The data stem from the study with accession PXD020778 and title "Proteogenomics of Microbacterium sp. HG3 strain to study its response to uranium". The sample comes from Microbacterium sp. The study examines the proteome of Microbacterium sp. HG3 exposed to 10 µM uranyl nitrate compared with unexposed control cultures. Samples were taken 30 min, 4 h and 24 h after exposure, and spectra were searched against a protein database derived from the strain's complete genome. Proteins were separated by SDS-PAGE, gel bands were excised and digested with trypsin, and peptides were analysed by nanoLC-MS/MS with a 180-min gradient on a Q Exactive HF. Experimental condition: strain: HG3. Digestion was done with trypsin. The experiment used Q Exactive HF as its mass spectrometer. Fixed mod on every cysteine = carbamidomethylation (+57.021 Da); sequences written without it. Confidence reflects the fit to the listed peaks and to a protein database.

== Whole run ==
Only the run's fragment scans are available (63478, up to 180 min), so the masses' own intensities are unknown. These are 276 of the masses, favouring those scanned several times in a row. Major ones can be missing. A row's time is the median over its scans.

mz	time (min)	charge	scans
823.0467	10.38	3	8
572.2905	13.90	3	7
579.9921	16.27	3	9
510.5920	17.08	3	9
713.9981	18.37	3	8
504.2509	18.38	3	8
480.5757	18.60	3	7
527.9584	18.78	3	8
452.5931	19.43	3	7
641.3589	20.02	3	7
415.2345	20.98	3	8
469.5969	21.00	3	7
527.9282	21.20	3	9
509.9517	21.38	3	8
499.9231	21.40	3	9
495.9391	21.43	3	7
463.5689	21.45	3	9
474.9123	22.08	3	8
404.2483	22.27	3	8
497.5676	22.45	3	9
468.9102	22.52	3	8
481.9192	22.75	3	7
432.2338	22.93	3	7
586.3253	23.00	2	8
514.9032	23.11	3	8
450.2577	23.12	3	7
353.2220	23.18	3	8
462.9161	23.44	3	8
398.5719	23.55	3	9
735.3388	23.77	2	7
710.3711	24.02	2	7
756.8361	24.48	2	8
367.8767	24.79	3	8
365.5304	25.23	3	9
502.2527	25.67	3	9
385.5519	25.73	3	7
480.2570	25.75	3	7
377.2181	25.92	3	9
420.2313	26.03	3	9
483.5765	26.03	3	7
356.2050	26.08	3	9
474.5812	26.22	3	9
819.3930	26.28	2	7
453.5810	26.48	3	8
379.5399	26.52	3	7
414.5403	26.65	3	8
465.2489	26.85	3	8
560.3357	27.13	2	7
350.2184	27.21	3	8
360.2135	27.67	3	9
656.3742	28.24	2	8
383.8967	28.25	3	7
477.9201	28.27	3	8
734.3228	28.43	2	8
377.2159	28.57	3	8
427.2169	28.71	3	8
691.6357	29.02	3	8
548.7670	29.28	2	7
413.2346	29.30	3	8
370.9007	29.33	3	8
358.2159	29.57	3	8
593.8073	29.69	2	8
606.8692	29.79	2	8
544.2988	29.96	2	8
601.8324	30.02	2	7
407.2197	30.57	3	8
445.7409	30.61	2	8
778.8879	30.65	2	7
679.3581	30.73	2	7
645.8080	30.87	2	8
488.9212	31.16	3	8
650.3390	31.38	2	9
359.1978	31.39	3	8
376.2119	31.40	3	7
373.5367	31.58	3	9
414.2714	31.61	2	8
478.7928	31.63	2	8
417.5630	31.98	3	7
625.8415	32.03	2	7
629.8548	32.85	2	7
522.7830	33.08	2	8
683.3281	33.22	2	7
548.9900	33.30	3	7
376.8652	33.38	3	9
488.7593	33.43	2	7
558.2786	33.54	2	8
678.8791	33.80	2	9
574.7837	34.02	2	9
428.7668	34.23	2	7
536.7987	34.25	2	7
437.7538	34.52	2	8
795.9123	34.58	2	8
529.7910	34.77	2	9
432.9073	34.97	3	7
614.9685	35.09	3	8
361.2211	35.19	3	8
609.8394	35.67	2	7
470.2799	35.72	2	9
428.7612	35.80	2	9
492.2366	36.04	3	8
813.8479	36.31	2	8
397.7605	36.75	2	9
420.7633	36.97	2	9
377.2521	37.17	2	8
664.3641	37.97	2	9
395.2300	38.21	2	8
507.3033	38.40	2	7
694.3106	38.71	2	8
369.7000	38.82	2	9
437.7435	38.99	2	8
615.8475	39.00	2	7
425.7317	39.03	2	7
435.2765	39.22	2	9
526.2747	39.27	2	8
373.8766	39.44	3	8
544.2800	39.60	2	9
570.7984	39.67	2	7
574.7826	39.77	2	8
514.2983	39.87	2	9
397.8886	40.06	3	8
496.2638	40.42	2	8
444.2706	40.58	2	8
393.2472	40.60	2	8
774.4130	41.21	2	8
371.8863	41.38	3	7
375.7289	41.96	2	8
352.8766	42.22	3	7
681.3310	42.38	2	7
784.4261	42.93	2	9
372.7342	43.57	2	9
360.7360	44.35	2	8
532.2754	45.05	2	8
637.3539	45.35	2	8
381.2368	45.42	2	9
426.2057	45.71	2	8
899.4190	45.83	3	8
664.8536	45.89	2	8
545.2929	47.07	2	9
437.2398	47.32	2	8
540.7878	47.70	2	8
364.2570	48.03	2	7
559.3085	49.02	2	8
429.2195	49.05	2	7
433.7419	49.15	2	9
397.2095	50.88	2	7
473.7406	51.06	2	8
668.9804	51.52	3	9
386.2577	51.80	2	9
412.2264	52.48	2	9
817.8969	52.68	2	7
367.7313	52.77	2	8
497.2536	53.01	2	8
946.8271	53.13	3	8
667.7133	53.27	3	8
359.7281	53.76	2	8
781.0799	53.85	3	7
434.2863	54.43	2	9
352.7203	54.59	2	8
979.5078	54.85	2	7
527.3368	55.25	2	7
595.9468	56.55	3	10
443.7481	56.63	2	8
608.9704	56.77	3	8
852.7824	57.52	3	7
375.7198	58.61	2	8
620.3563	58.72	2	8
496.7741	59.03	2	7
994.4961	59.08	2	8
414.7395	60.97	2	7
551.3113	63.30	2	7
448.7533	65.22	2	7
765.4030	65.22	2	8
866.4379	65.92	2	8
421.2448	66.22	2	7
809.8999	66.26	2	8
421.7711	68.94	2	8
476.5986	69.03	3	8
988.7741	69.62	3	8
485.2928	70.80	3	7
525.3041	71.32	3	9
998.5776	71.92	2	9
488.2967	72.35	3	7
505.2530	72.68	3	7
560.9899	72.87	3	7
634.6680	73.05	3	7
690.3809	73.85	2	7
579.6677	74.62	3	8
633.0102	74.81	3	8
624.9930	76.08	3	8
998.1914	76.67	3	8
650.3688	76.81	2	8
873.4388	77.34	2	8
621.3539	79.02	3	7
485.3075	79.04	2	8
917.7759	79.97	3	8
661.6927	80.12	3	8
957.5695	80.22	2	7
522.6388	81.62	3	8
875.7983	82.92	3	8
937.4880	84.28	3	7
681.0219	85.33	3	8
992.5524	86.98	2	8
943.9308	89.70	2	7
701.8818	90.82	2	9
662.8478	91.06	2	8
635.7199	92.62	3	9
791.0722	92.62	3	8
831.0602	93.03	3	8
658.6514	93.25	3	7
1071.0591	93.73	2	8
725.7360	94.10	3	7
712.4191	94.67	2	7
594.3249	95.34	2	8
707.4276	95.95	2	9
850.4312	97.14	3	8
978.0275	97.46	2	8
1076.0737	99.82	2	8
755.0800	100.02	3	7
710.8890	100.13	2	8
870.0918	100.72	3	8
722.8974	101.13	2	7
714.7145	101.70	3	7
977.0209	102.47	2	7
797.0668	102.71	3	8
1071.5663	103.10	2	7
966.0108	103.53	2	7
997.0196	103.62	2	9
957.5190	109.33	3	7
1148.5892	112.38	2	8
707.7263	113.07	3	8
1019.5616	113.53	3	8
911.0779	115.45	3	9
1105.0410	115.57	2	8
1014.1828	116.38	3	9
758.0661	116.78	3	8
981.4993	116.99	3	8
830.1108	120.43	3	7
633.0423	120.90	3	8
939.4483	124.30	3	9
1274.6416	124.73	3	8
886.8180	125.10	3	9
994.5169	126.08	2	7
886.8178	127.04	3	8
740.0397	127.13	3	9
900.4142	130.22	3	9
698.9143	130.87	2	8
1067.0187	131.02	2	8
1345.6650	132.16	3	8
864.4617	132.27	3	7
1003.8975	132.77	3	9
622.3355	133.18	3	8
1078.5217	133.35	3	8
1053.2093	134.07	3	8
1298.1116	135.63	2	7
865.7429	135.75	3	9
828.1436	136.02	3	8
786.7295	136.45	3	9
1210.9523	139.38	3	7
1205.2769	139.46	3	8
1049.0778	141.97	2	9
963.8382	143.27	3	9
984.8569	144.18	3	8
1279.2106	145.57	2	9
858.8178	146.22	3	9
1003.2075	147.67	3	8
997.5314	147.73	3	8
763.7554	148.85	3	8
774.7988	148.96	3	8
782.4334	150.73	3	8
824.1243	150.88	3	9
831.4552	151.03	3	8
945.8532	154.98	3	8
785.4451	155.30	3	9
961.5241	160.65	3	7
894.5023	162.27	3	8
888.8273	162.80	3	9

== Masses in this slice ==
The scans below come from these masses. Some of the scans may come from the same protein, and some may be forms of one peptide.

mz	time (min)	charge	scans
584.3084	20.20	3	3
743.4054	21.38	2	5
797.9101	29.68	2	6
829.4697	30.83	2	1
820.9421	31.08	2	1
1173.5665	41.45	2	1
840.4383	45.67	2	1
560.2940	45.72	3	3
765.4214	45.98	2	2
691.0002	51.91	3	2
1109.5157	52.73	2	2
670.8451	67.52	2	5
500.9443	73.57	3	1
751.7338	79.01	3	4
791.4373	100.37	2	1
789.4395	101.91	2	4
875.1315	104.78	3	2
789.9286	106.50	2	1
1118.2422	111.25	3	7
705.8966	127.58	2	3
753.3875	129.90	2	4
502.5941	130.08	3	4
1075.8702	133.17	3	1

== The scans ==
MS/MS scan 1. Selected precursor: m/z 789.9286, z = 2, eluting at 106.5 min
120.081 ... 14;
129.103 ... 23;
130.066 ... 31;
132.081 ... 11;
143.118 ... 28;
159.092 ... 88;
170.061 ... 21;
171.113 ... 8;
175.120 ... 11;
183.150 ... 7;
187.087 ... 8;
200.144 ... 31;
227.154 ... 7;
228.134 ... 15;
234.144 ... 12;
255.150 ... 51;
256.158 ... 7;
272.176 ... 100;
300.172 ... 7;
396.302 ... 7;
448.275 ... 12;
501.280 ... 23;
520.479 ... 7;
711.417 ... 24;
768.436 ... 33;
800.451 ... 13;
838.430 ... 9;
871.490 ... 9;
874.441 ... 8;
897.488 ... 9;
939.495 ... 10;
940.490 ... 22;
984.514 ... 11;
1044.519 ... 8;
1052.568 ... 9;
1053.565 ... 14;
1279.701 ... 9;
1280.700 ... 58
Call: WLGGLLTNFQ(+0.98)TISK
Assignment confidence: 45%
Runners-up: WLGGLLTN(+0.98)FQTISK (45%)
The doubt is over which residue is modified.
Annotated peaks, taking the likeliest candidate:
272.176 a2
159.092 immonium W
129.103 y1-H2O
228.134 internal LGG
120.081 immonium F
448.275 y4
234.144 y2
984.514 b9-H2O
939.495 y8
1279.701 y12
1052.568 y9
838.430 y7
300.172 b2

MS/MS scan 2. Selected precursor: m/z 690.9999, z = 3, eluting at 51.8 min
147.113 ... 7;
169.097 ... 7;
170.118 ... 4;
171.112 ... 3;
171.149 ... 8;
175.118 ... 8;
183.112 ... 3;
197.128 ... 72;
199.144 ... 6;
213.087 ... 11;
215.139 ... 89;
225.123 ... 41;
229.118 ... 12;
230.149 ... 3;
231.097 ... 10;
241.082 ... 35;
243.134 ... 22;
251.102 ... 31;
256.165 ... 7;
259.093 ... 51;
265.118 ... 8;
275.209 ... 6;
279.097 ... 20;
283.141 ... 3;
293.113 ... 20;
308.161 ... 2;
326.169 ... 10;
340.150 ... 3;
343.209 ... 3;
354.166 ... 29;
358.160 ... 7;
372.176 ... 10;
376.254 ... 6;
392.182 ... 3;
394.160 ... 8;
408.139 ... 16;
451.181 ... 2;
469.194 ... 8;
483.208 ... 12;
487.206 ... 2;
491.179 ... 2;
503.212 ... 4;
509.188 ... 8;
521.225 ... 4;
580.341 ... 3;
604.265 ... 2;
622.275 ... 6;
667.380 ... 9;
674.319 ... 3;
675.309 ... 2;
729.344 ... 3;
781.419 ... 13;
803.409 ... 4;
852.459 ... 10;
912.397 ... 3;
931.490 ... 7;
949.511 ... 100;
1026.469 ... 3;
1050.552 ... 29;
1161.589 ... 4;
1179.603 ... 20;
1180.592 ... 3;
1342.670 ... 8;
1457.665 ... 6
Call: ELEELDYETPANSGFTKK
Assignment confidence: 99%
Runners-up: none
Annotated peaks:
949.511 y9
215.139 a2
259.093 internal EE
225.123 b2-H2O
241.082 internal EE-H2O
251.102 internal DY-CO
1050.552 y10
354.166 b3-H2O
243.134 b2
293.113 internal YE
279.097 internal DY
1179.603 y11
408.139 internal DYE
781.419 y7
483.208 b4-H2O
229.118 internal LD
213.087 internal ET-H2O
372.176 b3
231.097 internal ET
852.459 y8
667.380 y6
509.188 internal DYET
394.160 internal YET
265.118 internal YE-CO
1342.670 y12
147.113 y1
931.490 y9-H2O
358.160 internal ELD
169.097 internal PA
275.209 y2
376.254 y3
1457.665 y13
521.225 internal ELDY
1161.589 y11-H2O
340.150 internal ELD-H2O
580.341 y5
230.149 internal TK
729.344 b6
283.141 internal PAN
392.182 internal LDY
487.206 internal EELD

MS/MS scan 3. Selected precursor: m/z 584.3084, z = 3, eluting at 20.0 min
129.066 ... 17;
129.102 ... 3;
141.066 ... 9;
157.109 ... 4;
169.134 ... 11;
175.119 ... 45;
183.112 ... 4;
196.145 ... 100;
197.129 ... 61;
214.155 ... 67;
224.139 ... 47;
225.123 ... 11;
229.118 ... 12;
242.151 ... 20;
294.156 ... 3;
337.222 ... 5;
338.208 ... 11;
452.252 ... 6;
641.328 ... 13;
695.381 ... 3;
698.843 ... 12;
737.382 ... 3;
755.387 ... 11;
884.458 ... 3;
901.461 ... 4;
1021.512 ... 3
Call: QLLDSGVHFGHQTRR
Assignment confidence: 90%
Runners-up: none
Annotated peaks:
214.155 a2
224.139 b2-H2O
175.119 y1
242.151 b2
641.328 y11++
229.118 internal LD
698.843 y12++
755.387 y13++
225.123 b2-NH3
338.208 b3-NH3
452.252 b4-H2O
337.222 b3-H2O
157.109 y1-H2O
901.461 y7
737.382 y6-NH3
884.458 y7-NH3
1021.512 y8-NH3
695.381 b7-H2O
294.156 internal GVH

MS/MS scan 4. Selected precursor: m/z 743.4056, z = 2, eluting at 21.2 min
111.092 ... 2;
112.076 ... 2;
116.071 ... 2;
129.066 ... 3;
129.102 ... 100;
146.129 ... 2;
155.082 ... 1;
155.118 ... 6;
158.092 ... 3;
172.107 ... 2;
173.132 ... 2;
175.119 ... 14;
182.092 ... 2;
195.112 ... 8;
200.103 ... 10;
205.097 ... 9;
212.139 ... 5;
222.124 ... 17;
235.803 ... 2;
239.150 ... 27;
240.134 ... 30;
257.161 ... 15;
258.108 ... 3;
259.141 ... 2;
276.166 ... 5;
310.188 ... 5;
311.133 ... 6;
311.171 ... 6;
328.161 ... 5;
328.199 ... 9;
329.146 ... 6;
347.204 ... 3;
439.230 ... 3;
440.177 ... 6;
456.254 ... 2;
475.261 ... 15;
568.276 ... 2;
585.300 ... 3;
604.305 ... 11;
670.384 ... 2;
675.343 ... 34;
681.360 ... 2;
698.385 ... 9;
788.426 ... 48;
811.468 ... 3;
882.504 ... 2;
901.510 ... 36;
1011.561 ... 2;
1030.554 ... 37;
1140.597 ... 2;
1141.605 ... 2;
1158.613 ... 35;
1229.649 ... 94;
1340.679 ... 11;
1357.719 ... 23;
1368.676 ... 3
Call: KQAQEILAEQATR
Assignment confidence: 99%
Runners-up: none
Annotated peaks:
1229.649 y11
788.426 y7
1030.554 y9
901.510 y8
1158.613 y10
675.343 y6
240.134 b2-NH3
239.150 b2-H2O
1357.719 y12
257.161 b2
475.261 y4
175.119 y1
604.305 y5
1340.679 y12-NH3
200.103 internal QA
698.385 b6
328.199 b3
311.171 b3-NH3
329.146 internal AQE
311.133 internal AQE-H2O
310.188 b3-H2O
276.166 y2
328.161 internal QAQ
811.468 b7
258.108 internal QE
439.230 b4-NH3
158.092 y1-NH3
347.204 y3
585.300 b5
1141.605 y10-H2O 13C
670.384 a6
172.107 internal QA-CO
1140.597 y10-H2O
259.141 y2-NH3
568.276 b5-NH3
681.360 b6-NH3
882.504 b8
456.254 b4

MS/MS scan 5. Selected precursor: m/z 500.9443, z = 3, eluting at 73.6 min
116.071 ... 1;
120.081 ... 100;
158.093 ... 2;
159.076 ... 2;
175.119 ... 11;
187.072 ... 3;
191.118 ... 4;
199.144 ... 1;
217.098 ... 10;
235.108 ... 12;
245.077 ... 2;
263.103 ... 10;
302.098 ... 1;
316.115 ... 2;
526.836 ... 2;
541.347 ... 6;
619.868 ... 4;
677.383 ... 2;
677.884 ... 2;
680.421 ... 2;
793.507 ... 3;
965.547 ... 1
Call: FDADELLRPVAVR
Assignment confidence: 90%
Runners-up: none
Annotated peaks:
120.081 immonium F
235.108 a2
175.119 y1
263.103 b2
541.347 y5
619.868 y11++
187.072 internal DA
793.507 y7-NH3
316.115 internal ADE
677.884 y12++ 13C
680.421 y6-NH3
158.093 y1-NH3
677.383 y12++
526.836 y9++
159.076 internal DA-CO
245.077 internal DE
302.098 internal DAD

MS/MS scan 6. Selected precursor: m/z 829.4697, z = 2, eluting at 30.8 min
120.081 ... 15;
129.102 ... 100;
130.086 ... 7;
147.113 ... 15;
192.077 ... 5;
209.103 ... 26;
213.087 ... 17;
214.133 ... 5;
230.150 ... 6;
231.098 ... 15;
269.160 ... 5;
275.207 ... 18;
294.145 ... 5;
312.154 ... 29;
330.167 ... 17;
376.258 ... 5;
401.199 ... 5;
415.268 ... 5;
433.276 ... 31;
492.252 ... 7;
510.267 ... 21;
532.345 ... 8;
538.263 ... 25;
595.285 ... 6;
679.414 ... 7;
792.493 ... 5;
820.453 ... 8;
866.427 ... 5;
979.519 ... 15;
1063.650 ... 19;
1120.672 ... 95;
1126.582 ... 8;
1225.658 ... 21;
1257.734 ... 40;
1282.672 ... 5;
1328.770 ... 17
Call: ETVAHGGTILFVGTKK
Assignment confidence: 99%
Runners-up: none
Annotated peaks:
129.102 y1-H2O
1120.672 y11
1257.734 y12
433.276 y4
312.154 b3-H2O
209.103 internal AH
538.263 b5
1225.658 b12
510.267 a5
1063.650 y10
275.207 y2
330.167 b3
213.087 b2-H2O
1328.770 y13
147.113 y1
979.519 b10
231.098 b2
120.081 immonium F
1126.582 b11
820.453 parent-H2O++
532.345 y5
679.414 y6
130.086 y1-NH3
595.285 b6
230.150 internal TK
1282.672 b13
401.199 b4
376.258 y3
866.427 b9
792.493 y7
415.268 y4-H2O

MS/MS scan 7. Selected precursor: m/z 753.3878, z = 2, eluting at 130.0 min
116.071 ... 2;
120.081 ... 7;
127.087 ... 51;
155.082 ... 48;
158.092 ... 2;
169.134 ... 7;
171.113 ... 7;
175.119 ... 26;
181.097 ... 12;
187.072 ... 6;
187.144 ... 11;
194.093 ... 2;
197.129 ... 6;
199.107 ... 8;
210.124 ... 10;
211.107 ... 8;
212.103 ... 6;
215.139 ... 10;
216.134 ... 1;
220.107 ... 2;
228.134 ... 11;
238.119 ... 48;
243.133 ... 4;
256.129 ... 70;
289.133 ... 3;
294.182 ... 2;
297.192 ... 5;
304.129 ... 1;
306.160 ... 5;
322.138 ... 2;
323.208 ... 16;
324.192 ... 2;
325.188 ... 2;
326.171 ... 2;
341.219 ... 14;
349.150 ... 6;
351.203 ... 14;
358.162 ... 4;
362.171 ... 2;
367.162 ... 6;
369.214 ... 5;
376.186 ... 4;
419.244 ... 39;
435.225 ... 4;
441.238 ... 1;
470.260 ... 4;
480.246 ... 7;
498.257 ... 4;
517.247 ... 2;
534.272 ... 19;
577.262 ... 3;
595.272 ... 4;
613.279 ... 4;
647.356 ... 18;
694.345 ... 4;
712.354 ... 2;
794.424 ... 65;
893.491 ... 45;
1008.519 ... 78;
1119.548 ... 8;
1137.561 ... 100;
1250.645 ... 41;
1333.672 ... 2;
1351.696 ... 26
Call: GPTLEDVFIDLMR
Assignment confidence: 99%
Runners-up: none
Annotated peaks:
1137.561 y9
1008.519 y8
256.129 b3
794.424 y6
127.087 a2
238.119 b3-H2O
155.082 b2
893.491 y7
1250.645 y10
419.244 y3
1351.696 y11
175.119 y1
534.272 y4
647.356 y5
351.203 b4-H2O
341.219 a4
181.097 internal PT-H2O
187.144 internal TL-CO
228.134 a3
215.139 internal TL
1119.548 y9-H2O
199.107 internal PT
480.246 b5-H2O
120.081 immonium F
171.113 internal PT-CO
197.129 internal TL-H2O
306.160 y2
369.214 b4
243.133 internal LE
358.162 internal LED
376.186 internal FID
470.260 a5
694.345 b7-H2O
613.279 b6
498.257 b5
595.272 b6-H2O
289.133 y2-NH3
362.171 internal DVF
1333.672 y11-H2O
517.247 y4-NH3
712.354 b7
158.092 y1-NH3
441.238 internal PTLE

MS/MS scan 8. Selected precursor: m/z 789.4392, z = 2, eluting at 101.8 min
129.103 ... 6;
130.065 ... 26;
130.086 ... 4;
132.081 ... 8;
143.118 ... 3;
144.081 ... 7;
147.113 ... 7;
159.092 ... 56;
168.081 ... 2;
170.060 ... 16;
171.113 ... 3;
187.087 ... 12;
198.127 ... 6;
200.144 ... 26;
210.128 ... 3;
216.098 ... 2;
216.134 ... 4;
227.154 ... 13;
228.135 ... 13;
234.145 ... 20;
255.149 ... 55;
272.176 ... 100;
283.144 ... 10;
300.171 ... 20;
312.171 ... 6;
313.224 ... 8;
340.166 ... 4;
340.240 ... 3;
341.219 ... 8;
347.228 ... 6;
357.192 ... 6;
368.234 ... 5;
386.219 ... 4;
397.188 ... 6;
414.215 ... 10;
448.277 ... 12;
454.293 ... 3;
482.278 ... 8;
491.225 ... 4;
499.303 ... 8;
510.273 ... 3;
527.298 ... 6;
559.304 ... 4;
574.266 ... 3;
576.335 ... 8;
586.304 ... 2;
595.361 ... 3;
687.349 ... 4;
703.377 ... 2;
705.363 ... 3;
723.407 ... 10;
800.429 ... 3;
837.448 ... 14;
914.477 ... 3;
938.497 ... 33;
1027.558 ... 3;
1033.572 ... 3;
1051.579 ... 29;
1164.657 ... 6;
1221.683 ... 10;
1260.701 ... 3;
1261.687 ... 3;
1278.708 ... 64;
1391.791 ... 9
Call: WLGGLLTNFQTISK
Assignment confidence: 99%
Runners-up: none
Annotated peaks:
272.176 a2
1278.708 y12
159.092 immonium W
938.497 y8
1051.579 y9
234.145 y2
300.171 b2
837.448 y7
228.135 internal LGG
448.277 y4
723.407 y6
414.215 b4
1221.683 y11
1391.791 y13
499.303 a5
341.219 internal LGGL
576.335 y5
147.113 y1
527.298 b5
1164.657 y10
357.192 b3
129.103 y1-H2O
347.228 y3
559.304 y5-NH3
386.219 a4
130.086 y1-NH3
216.134 y2-H2O
491.225 internal TNFQ
1260.701 y12-H2O
1261.687 y12-NH3
143.118 internal LG-CO
1033.572 y9-H2O
171.113 internal LG
216.098 internal TN

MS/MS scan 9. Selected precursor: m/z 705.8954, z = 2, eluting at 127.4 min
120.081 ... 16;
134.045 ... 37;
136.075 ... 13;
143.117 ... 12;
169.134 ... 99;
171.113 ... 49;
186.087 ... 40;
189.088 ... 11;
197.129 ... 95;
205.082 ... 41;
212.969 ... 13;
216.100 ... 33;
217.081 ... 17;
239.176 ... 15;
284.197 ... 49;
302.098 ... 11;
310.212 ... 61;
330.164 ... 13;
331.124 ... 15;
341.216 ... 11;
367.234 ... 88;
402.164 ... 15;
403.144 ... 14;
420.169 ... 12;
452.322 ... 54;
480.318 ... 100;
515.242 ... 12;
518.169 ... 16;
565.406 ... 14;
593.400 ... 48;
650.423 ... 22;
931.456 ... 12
Call: LGIPVIGILDTNAD
Assignment confidence: 99%
Runners-up: none
Annotated peaks:
480.318 b5
169.134 internal PV-CO
197.129 internal PV
367.234 internal GIPV
310.212 internal IPV
452.322 a5
284.197 b3
171.113 b2
593.400 b6
205.082 y2
186.087 internal NA
134.045 y1
216.100 internal TN
650.423 b7
217.081 internal DT
518.169 y5-NH3
331.124 internal DTN
402.164 y4-H2O
565.406 a6
403.144 y4-NH3
330.164 internal LDT
143.117 a2
420.169 y4
189.088 internal DT-CO
302.098 y3-NH3

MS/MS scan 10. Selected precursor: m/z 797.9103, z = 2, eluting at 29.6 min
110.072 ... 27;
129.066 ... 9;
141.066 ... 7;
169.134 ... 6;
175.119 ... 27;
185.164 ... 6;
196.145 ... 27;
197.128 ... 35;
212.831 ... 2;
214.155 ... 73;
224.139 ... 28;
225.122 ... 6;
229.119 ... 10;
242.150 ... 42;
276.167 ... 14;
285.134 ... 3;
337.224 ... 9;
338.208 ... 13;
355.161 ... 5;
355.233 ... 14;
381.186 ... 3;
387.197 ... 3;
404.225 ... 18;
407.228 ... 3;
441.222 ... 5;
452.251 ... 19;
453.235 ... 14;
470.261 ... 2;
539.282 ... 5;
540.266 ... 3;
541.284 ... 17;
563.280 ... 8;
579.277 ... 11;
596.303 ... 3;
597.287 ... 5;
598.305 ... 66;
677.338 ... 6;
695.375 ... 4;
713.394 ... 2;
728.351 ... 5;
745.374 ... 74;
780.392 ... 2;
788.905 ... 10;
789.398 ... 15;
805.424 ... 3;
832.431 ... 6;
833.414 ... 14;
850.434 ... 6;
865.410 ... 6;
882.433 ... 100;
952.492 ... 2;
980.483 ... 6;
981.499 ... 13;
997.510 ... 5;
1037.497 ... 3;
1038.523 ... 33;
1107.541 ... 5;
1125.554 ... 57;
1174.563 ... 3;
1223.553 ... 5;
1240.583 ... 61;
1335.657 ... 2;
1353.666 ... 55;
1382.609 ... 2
Against scan 3, the neutral mass is about 156.10 Da lighter. Recurring here: scan 3's b2 and y1. Shifted by that mass, divided by the ion's charge: that scan's y7 to 745.374 (y6 here), y11++ to 563.280 (y10++ here), y13++ to 677.338 (y12++ here).
Call: QLLDSGVHFGHQTR
Assignment confidence: 99%
Runners-up: none
Annotated peaks:
882.433 y7
745.374 y6
214.155 a2
598.305 y5
1240.583 y11
1125.554 y10
1353.666 y12
242.150 b2
1038.523 y9
224.139 b2-H2O
110.072 immonium H
175.119 y1
452.251 b4-H2O
404.225 y3
541.284 y4
789.398 parent-NH3++
355.233 b3
453.235 b4-NH3
833.414 b8-NH3
276.167 y2
338.208 b3-NH3
981.499 y8
788.905 parent-H2O++
229.119 internal LD
337.224 b3-H2O
563.280 y10++
832.431 b8-H2O
225.122 b2-NH3
865.410 y7-NH3
980.483 b9-NH3
677.338 y12++
850.434 b8
597.287 b6-NH3
539.282 b5-H2O
1223.553 y11-NH3
728.351 y6-NH3
1107.541 y10-H2O
997.510 b9
441.222 internal GVHF
695.375 b7-H2O
285.134 internal HF
1037.497 b10-NH3
387.197 y3-NH3
596.303 b11++
1174.563 b11-NH3
540.266 b5-NH3
381.186 internal SGVH
470.261 b4
1335.657 y12-H2O

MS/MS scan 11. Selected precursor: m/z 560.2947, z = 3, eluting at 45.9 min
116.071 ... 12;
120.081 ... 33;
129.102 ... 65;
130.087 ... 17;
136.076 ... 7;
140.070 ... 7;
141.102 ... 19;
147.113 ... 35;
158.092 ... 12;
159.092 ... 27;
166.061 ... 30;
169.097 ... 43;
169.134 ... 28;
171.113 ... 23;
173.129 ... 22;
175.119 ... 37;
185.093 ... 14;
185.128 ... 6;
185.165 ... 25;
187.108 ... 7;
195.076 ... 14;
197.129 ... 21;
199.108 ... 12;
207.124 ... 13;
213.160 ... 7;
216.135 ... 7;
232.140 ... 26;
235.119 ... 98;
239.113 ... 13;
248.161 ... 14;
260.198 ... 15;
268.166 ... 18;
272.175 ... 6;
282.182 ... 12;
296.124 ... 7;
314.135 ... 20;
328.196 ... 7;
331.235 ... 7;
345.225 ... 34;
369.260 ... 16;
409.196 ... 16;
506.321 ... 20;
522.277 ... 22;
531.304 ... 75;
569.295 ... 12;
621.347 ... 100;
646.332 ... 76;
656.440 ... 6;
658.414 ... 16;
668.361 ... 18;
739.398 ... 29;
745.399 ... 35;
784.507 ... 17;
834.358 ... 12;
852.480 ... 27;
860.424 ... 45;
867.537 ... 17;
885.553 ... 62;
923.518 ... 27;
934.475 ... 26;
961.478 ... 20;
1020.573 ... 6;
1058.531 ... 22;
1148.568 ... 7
Call: VLRHDPTDVDWLGR
Assignment confidence: 99%
Runners-up: none
Annotated peaks:
621.347 b5
646.332 y5
531.304 y4
860.424 y7
175.119 y1
745.399 y6
345.225 y3
159.092 immonium W
232.140 y2
934.475 b8
185.165 a2
522.277 internal LRHD
1058.531 y9
314.135 internal DPT
961.478 y8
506.321 b4
369.260 b3
409.196 internal RHD
158.092 y1-NH3
1148.568 b10
213.160 b2
296.124 internal DPT-H2O
328.196 y3-NH3

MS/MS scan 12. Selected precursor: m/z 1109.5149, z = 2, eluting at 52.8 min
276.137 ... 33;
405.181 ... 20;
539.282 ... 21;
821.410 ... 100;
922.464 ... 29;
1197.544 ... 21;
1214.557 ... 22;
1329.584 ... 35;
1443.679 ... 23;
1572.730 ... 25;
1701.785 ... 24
Call: M(+15.99)KELEELDYETPANSGFTK
Assignment confidence: 90%
Runners-up: none
Annotated peaks:
821.410 y8
1329.584 y12
276.137 b2
922.464 y9
1214.557 y11
539.282 y5
1197.544 y11-NH3
405.181 b3

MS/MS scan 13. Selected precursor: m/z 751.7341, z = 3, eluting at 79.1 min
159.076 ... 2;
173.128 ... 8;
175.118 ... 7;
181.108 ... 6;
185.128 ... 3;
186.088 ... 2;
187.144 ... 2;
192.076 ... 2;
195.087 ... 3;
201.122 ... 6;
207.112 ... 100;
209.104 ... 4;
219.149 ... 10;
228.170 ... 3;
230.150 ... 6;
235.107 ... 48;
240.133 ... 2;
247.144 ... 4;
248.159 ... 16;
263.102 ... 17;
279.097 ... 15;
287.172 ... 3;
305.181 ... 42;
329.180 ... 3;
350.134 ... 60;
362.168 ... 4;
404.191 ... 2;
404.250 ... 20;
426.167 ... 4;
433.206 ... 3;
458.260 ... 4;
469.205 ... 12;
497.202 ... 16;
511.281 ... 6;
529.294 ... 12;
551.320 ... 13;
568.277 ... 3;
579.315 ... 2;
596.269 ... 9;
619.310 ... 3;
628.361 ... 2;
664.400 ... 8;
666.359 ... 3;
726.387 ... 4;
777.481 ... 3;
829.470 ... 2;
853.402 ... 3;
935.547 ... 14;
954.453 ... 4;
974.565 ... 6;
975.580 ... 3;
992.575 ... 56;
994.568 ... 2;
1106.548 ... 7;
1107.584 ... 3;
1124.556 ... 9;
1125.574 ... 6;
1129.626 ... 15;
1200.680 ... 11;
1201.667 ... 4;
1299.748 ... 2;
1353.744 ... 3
Call: AYDFVKETVAHGGTILFVGTK
Assignment confidence: 99%
Runners-up: none
Annotated peaks:
207.112 a2
350.134 b3
992.575 y10
235.107 b2
305.181 y3
404.250 y4
263.102 internal DF
248.159 y2
497.202 b4
1129.626 y11
279.097 internal YD
935.547 y9
551.320 y5
469.205 a4
1200.680 y12
219.149 internal FV-CO
1124.556 b10
596.269 b5
664.400 y6
173.128 internal TV-CO
1106.548 b10-H2O
181.108 internal AH-CO
201.122 internal TV
974.565 y10-H2O
230.150 y2-H2O
362.168 internal DFV
954.453 b8
426.167 internal YDF
209.104 internal AH
458.260 internal VKET
247.144 internal FV
228.170 internal VK
195.087 internal HG
287.172 y3-H2O
568.277 a5
777.481 y7
329.180 internal GGTI
853.402 b7
159.076 internal GT
1299.748 y13
829.470 y16++

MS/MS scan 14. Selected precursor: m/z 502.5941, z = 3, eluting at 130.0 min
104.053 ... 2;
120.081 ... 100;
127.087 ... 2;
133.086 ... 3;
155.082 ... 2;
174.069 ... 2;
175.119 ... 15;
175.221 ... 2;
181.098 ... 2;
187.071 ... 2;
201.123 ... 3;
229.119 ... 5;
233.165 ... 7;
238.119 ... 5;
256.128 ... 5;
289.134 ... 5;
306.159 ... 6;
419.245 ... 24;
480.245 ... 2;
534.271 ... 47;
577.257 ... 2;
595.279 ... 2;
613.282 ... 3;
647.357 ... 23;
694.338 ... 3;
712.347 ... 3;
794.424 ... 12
The same neutral mass as scan 7, at another charge and at about the same time. Shared peaks include scan 7's b6, b7, y1, y2, y3, y4, y5 and y6.
Call: GPTLEDVFIDLMR
Assignment confidence: 99%
Runners-up: none
Annotated peaks:
120.081 immonium F
534.271 y4
419.245 y3
647.357 y5
175.119 y1
794.424 y6
306.159 y2
229.119 internal ID
256.128 b3
238.119 b3-H2O
289.134 y2-NH3
613.282 b6
201.123 internal ID-CO
712.347 b7
694.338 b7-H2O
595.279 b6-H2O
104.053 immonium M
155.082 b2
127.087 a2
480.245 b5-H2O

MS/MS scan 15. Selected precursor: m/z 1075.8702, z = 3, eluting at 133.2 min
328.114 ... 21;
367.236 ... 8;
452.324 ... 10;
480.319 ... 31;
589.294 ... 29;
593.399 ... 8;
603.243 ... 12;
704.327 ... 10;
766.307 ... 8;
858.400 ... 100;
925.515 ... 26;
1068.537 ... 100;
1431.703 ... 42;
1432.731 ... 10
Call: LGIPVIGILDTNADPDDFQYPIPGN(+0.98)DDAIR
Assignment confidence: 60%
Runners-up: none
Annotated peaks:
858.400 y8
1068.537 y10
480.319 b5
589.294 y5
328.114 internal DPD
603.243 internal PDDFQ
452.324 a5
704.327 y6
593.399 b6
766.307 internal PDDFQY
367.236 internal GIPV

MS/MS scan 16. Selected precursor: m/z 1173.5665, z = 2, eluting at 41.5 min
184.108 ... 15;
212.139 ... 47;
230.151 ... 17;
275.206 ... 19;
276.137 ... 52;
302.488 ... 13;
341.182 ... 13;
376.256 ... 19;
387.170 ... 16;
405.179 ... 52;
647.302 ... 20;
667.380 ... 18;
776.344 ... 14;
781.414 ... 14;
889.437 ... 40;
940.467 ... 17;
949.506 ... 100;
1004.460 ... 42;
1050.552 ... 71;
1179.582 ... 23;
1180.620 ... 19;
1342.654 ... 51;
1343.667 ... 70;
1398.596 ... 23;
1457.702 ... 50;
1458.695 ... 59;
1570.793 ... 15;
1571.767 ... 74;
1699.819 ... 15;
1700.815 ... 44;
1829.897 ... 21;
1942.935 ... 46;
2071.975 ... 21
Relative to scan 12, this peptide measures about 128.10 Da heavier. Shared peaks include that scan's b2 and b3. Shifted by that mass: scan 12's y5 to 667.380 (y6 here), y8 to 949.506 (y9 here), y9 to 1050.552 (y10 here), y11 to 1342.654 (y12 here), y12 to 1457.702 (y13 here).
Call: M(+15.99)KELEELDYETPANSGFTKK
Assignment confidence: 99%
Runners-up: none
Annotated peaks:
949.506 y9
1050.552 y10
1343.667 y12 13C
1458.695 y13 13C
276.137 b2
405.179 b3
1342.654 y12
1457.702 y13
212.139 b2-CH4SO
1004.460 b8
889.437 b7
1179.582 y11
647.302 b5
376.256 y3
275.206 y2
667.380 y6
230.151 internal TK
387.170 b3-H2O
1699.819 y15
1570.793 y14
776.344 b6
781.414 y7
341.182 b3-CH4SO

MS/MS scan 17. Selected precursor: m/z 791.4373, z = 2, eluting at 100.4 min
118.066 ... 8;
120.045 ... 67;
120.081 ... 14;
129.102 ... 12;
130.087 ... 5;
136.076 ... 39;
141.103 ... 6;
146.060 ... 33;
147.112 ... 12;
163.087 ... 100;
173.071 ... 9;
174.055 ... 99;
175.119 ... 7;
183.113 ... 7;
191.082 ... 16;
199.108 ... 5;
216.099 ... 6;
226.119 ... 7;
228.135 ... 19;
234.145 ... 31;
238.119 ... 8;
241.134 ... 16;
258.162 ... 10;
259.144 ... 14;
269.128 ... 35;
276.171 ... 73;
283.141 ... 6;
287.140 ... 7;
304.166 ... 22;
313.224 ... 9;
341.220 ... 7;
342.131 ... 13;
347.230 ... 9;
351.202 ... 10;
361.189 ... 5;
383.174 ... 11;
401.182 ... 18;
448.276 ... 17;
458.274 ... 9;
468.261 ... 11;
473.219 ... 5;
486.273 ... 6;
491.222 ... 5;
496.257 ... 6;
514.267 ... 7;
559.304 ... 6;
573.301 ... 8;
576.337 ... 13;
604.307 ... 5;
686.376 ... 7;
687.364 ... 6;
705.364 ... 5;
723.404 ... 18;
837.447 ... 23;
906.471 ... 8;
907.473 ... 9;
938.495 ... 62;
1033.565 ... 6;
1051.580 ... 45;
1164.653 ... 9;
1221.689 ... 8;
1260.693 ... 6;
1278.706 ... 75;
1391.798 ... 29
Compared with scan 8, this peptide measures about 4.00 Da heavier. Recurring here: that scan's y5, y6, y7, y8, y9, y11, y12 and y13. Moved by the same mass: scan 8's b2 to 304.166, b3 to 361.189.
Call: W(+3.99)LGGLLTNFQTISK
Assignment confidence: 90%
Runners-up: none
Annotated peaks:
163.087 a1
1278.706 y12
276.171 a2
938.495 y8
1051.580 y9
234.145 y2
1391.798 y13
837.447 y7
304.166 b2
228.135 internal LGG
723.404 y6
448.276 y4
120.081 immonium F
576.337 y5
129.102 y1-H2O
147.112 y1
347.230 y3
1221.689 y11
341.220 internal LGGL
1033.565 y9-H2O
1260.693 y12-H2O
216.099 internal TN
559.304 y5-NH3
130.087 y1-NH3
361.189 b3

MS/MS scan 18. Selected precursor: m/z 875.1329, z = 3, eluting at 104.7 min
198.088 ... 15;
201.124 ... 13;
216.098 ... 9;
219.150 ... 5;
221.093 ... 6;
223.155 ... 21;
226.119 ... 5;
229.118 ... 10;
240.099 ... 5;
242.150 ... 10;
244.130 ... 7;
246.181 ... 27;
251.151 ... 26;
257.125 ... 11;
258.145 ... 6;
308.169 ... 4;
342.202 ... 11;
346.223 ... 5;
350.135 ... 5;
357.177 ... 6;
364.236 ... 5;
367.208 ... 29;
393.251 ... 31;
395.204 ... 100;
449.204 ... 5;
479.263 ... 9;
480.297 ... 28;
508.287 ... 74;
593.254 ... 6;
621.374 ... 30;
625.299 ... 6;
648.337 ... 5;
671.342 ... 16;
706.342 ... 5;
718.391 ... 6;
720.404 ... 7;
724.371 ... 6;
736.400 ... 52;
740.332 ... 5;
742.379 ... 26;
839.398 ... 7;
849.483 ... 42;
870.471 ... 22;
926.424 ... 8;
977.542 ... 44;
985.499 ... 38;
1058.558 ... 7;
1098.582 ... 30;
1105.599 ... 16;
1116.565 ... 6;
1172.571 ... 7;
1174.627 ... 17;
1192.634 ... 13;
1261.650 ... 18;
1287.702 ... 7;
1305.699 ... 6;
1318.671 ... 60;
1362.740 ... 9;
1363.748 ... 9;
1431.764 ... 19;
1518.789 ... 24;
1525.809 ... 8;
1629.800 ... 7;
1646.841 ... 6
Call: SGIHIIDLQQSLGYIDKAYDFVK
Assignment confidence: 99%
Runners-up: none
Annotated peaks:
395.204 b4
508.287 b5
1318.671 y11
736.400 b7
977.542 b9
849.483 b8
985.499 y8
393.251 y3
621.374 b6
1098.582 y9
367.208 a4
480.297 a5
246.181 y2
251.151 internal IH
742.379 y6
1518.789 y13
870.471 y7
223.155 internal IH-CO
1431.764 y12
1261.650 y10
1174.627 b11-H2O
671.342 y5
1105.599 b10
198.088 internal QS-H2O
201.124 internal SL
1192.634 b11
257.125 internal QQ
342.202 internal IID
229.118 internal ID
242.150 internal LQ
479.263 internal HIID
1363.748 b13 13C
1362.740 b13
216.098 internal QS
1525.809 b14
1287.702 b12-H2O
244.130 internal DK
1058.558 b19++
221.093 internal GY
357.177 internal DLQ
1646.841 y14
718.391 b7-H2O
258.145 b3
724.371 y6-H2O
449.204 internal GYID
364.236 internal IHI
350.135 internal AYD

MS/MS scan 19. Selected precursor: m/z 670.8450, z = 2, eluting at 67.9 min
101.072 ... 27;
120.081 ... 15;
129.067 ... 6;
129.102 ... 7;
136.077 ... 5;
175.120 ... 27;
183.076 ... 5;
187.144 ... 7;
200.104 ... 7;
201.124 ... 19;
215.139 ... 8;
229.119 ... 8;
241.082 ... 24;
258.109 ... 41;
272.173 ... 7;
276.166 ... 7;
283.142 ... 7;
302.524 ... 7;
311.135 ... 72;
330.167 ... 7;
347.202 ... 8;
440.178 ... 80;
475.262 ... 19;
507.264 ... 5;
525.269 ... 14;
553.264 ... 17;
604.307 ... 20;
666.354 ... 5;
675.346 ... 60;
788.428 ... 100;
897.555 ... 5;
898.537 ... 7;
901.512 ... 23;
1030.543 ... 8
Relative to scan 4, the neutral mass is about 145.12 Da lighter. The peaks in common include scan 4's y2, y3, y4, y5, y6, y7, y8 and y9. Shifted by that mass: scan 4's b3 to 183.076 (b2 here), b4 to 311.135 (b3 here), b5 to 440.178 (b4 here), b6 to 553.264 (b5 here), b7 to 666.354 (b6 here).
Call: (-17.03)-QAQEILAEQATR
Assignment confidence: 99%
Runners-up: none
Annotated peaks:
788.428 y7
440.178 b4
311.135 b3
675.346 y6
258.109 internal QE
101.072 immonium Q
175.120 y1
901.512 y8
604.307 y5
475.262 y4
553.264 b5
525.269 a5
1030.543 y9
347.202 y3
276.166 y2
200.104 internal AQ
283.142 a3
666.354 b6
507.264 y9-NH3++
183.076 b2

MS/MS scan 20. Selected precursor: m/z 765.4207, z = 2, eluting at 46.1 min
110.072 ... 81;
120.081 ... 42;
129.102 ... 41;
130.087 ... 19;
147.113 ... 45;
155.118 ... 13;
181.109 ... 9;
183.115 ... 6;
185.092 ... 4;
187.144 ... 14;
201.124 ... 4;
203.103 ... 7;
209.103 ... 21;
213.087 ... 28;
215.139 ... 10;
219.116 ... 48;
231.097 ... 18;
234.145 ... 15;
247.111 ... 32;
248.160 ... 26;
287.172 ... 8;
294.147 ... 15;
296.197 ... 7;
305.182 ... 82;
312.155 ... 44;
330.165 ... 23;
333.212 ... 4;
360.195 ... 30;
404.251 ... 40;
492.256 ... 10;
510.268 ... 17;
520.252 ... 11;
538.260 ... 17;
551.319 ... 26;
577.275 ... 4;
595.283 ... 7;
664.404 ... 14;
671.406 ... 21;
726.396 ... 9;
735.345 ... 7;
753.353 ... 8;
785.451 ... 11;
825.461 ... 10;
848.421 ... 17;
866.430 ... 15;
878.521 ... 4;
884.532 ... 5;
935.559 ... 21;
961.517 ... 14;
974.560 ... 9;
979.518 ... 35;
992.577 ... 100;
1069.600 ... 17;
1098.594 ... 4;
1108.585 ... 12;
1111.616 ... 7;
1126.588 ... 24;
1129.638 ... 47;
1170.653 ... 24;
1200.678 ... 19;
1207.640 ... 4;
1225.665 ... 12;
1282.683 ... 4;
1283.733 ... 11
Relative to scan 6, this peptide measures about 128.10 Da lighter. Shared peaks include that scan's b5, b6, b9, b10, b11, b12, b13 and y1. Shifted by that mass: that scan's y3 to 248.160 (y2 here), y4 to 305.182 (y3 here), y5 to 404.251 (y4 here), y6 to 551.319 (y5 here), y7 to 664.404 (y6 here).
Call: ETVAHGGTILFVGTK
Assignment confidence: 99%
Runners-up: none
Annotated peaks:
992.577 y10
305.182 y3
110.072 immonium H
1129.638 y11
147.113 y1
312.155 b3-H2O
120.081 immonium F
129.102 y1-H2O
404.251 y4
979.518 b10
213.087 b2-H2O
248.160 y2
551.319 y5
1126.588 b11
330.165 b3
935.559 y9
209.103 internal AH
130.087 y1-NH3
1200.678 y12
231.097 b2
538.260 b5
510.268 a5
848.421 b9-H2O
866.430 b9
961.517 b10-H2O
664.404 y6
187.144 internal TI-CO
1225.665 b12
1108.585 b11-H2O
520.252 b5-H2O
215.139 internal TI
974.560 y10-H2O
181.109 internal AH-CO
287.172 y3-H2O
753.353 b8
1111.616 y11-H2O
595.283 b6
203.103 a2
735.345 b8-H2O
183.115 internal TV-H2O
201.124 internal TV
1282.683 b13
1207.640 b12-H2O
1098.594 a11
577.275 b6-H2O

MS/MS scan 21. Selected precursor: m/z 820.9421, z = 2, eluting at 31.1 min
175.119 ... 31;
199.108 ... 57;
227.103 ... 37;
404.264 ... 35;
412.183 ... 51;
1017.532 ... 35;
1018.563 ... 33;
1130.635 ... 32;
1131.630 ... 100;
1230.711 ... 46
Call: PEGQVLEFTHVTKR
Assignment confidence: 90%
Runners-up: none
Annotated peaks:
199.108 a2
412.183 b4
227.103 b2
404.264 y3
1130.635 y9
175.119 y1

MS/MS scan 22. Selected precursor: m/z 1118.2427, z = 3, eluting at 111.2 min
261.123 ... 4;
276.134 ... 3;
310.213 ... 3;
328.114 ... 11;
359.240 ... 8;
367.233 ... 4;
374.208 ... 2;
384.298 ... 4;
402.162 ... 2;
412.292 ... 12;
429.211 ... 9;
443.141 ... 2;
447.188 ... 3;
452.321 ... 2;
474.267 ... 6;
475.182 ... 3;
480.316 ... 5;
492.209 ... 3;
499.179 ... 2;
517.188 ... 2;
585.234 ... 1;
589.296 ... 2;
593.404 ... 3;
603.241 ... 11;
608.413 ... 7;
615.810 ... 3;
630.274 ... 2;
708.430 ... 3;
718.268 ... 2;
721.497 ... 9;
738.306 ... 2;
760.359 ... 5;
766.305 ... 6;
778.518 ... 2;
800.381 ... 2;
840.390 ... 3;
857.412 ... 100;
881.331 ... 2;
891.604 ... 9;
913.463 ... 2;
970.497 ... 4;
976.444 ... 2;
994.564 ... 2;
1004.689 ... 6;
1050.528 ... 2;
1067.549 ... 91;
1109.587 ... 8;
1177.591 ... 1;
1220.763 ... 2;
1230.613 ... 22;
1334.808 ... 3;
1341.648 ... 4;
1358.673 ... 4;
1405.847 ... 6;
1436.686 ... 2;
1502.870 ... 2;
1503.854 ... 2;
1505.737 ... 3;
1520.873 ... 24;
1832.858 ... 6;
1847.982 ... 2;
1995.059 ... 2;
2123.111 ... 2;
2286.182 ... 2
Call: KLGIPVIGILDTNADPDDFQYPIPGNDDAIR
Assignment confidence: 99%
Runners-up: none
Annotated peaks:
857.412 y8
1067.549 y10
1520.873 b15
1230.613 y11
412.292 b4
328.114 internal DPD
603.241 internal PDDFQ
721.497 b7
429.211 y8++
891.604 b9
359.240 y3
608.413 b6
474.267 y4
1832.858 y16
1004.689 b10
1405.847 b14
766.305 internal PDDFQY
480.316 internal PVIGI
760.359 y7
1358.673 y12
970.497 y9
367.233 internal GIPV
384.298 a4
1341.648 y12-NH3
261.123 internal YP
475.182 internal PDDF
1505.737 y13
310.213 internal IPV
615.810 y11++
593.404 internal PVIGIL
840.390 y8-NH3
276.134 internal FQ
1334.808 b13
443.141 internal DPDD
778.518 b8
1847.982 b18
1503.854 b15-NH3
589.296 y5
1050.528 y10-NH3
2123.111 b20
2286.182 b21
1220.763 b12
1995.059 b19
402.162 internal DTNA
1502.870 b15-H2O
374.208 internal YPI
499.179 internal PGNDD

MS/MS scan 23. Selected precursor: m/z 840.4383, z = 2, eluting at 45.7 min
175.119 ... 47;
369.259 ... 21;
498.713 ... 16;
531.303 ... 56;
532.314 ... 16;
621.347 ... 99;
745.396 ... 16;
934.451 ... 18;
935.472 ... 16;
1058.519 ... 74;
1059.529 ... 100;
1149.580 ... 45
Call: VLRHDPTDVDWLGR selected as M+1
Assignment confidence: 90%
Runners-up: none
Annotated peaks:
1059.529 y9 13C
621.347 b5
1058.519 y9
531.303 y4
175.119 y1
369.259 b3
745.396 y6

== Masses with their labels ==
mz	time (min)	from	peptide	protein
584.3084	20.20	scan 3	QLLDSGVHFGHQTRR	rpsB
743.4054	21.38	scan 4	KQAQEILAEQATR	rpsB
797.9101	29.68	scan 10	QLLDSGVHFGHQTR	rpsB
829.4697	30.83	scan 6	ETVAHGGTILFVGTKK	rpsB
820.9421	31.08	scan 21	PEGQVLEFTHVTKR	ATP-binding cassette domain-containing protein (A0AAJ6AMQ3)
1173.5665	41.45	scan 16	M(+15.99)KELEELDYETPANSGFTKK	rpsB
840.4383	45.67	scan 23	VLRHDPTDVDWLGR selected as M+1	-
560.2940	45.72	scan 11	VLRHDPTDVDWLGR	-
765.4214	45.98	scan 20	ETVAHGGTILFVGTK	rpsB
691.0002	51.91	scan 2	ELEELDYETPANSGFTKK	rpsB
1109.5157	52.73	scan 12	M(+15.99)KELEELDYETPANSGFTK	rpsB
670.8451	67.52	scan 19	(-17.03)-QAQEILAEQATR	rpsB
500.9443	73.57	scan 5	FDADELLRPVAVR	-
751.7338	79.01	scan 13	AYDFVKETVAHGGTILFVGTK	rpsB
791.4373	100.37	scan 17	W(+3.99)LGGLLTNFQTISK	rpsB
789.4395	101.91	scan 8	WLGGLLTNFQTISK	rpsB
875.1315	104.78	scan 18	SGIHIIDLQQSLGYIDKAYDFVK	rpsB
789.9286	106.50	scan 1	WLGGLLTNFQ(+0.98)TISK (site uncertain)	rpsB
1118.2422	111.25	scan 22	KLGIPVIGILDTNADPDDFQYPIPGNDDAIR	rpsB
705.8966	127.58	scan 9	LGIPVIGILDTNAD	rpsB
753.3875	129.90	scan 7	GPTLEDVFIDLMR	ATP-binding cassette domain-containing protein (A0AAJ6AMQ3)
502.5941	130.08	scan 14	GPTLEDVFIDLMR	ATP-binding cassette domain-containing protein (A0AAJ6AMQ3)
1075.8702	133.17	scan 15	LGIPVIGILDTNADPDDFQYPIPGN(+0.98)DDAIR (uncertain)	rpsB, if the peptide is right

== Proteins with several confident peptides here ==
- Scans 1, 2, 3, 4, 6, 8, 9, 10, 12, 13, 16, 17, 18, 19, 20 and 22: 14 peptides of 30S ribosomal protein S2 (rpsB, A0ACD4B1K3, Microbacterium maritypicum). These scans cover residues 8-22, 36-86, 96-109, 114-133 and 179-209 of its 316 residues. Scan 15 may belong here too.
- Scans 7, 14 and 21: 2 peptides of ATP-binding cassette domain-containing protein (PWF71_15430, A0AAJ6AMQ3, Microbacterium maritypicum). These scans cover residues 2-15 and 283-295 of its 666 residues.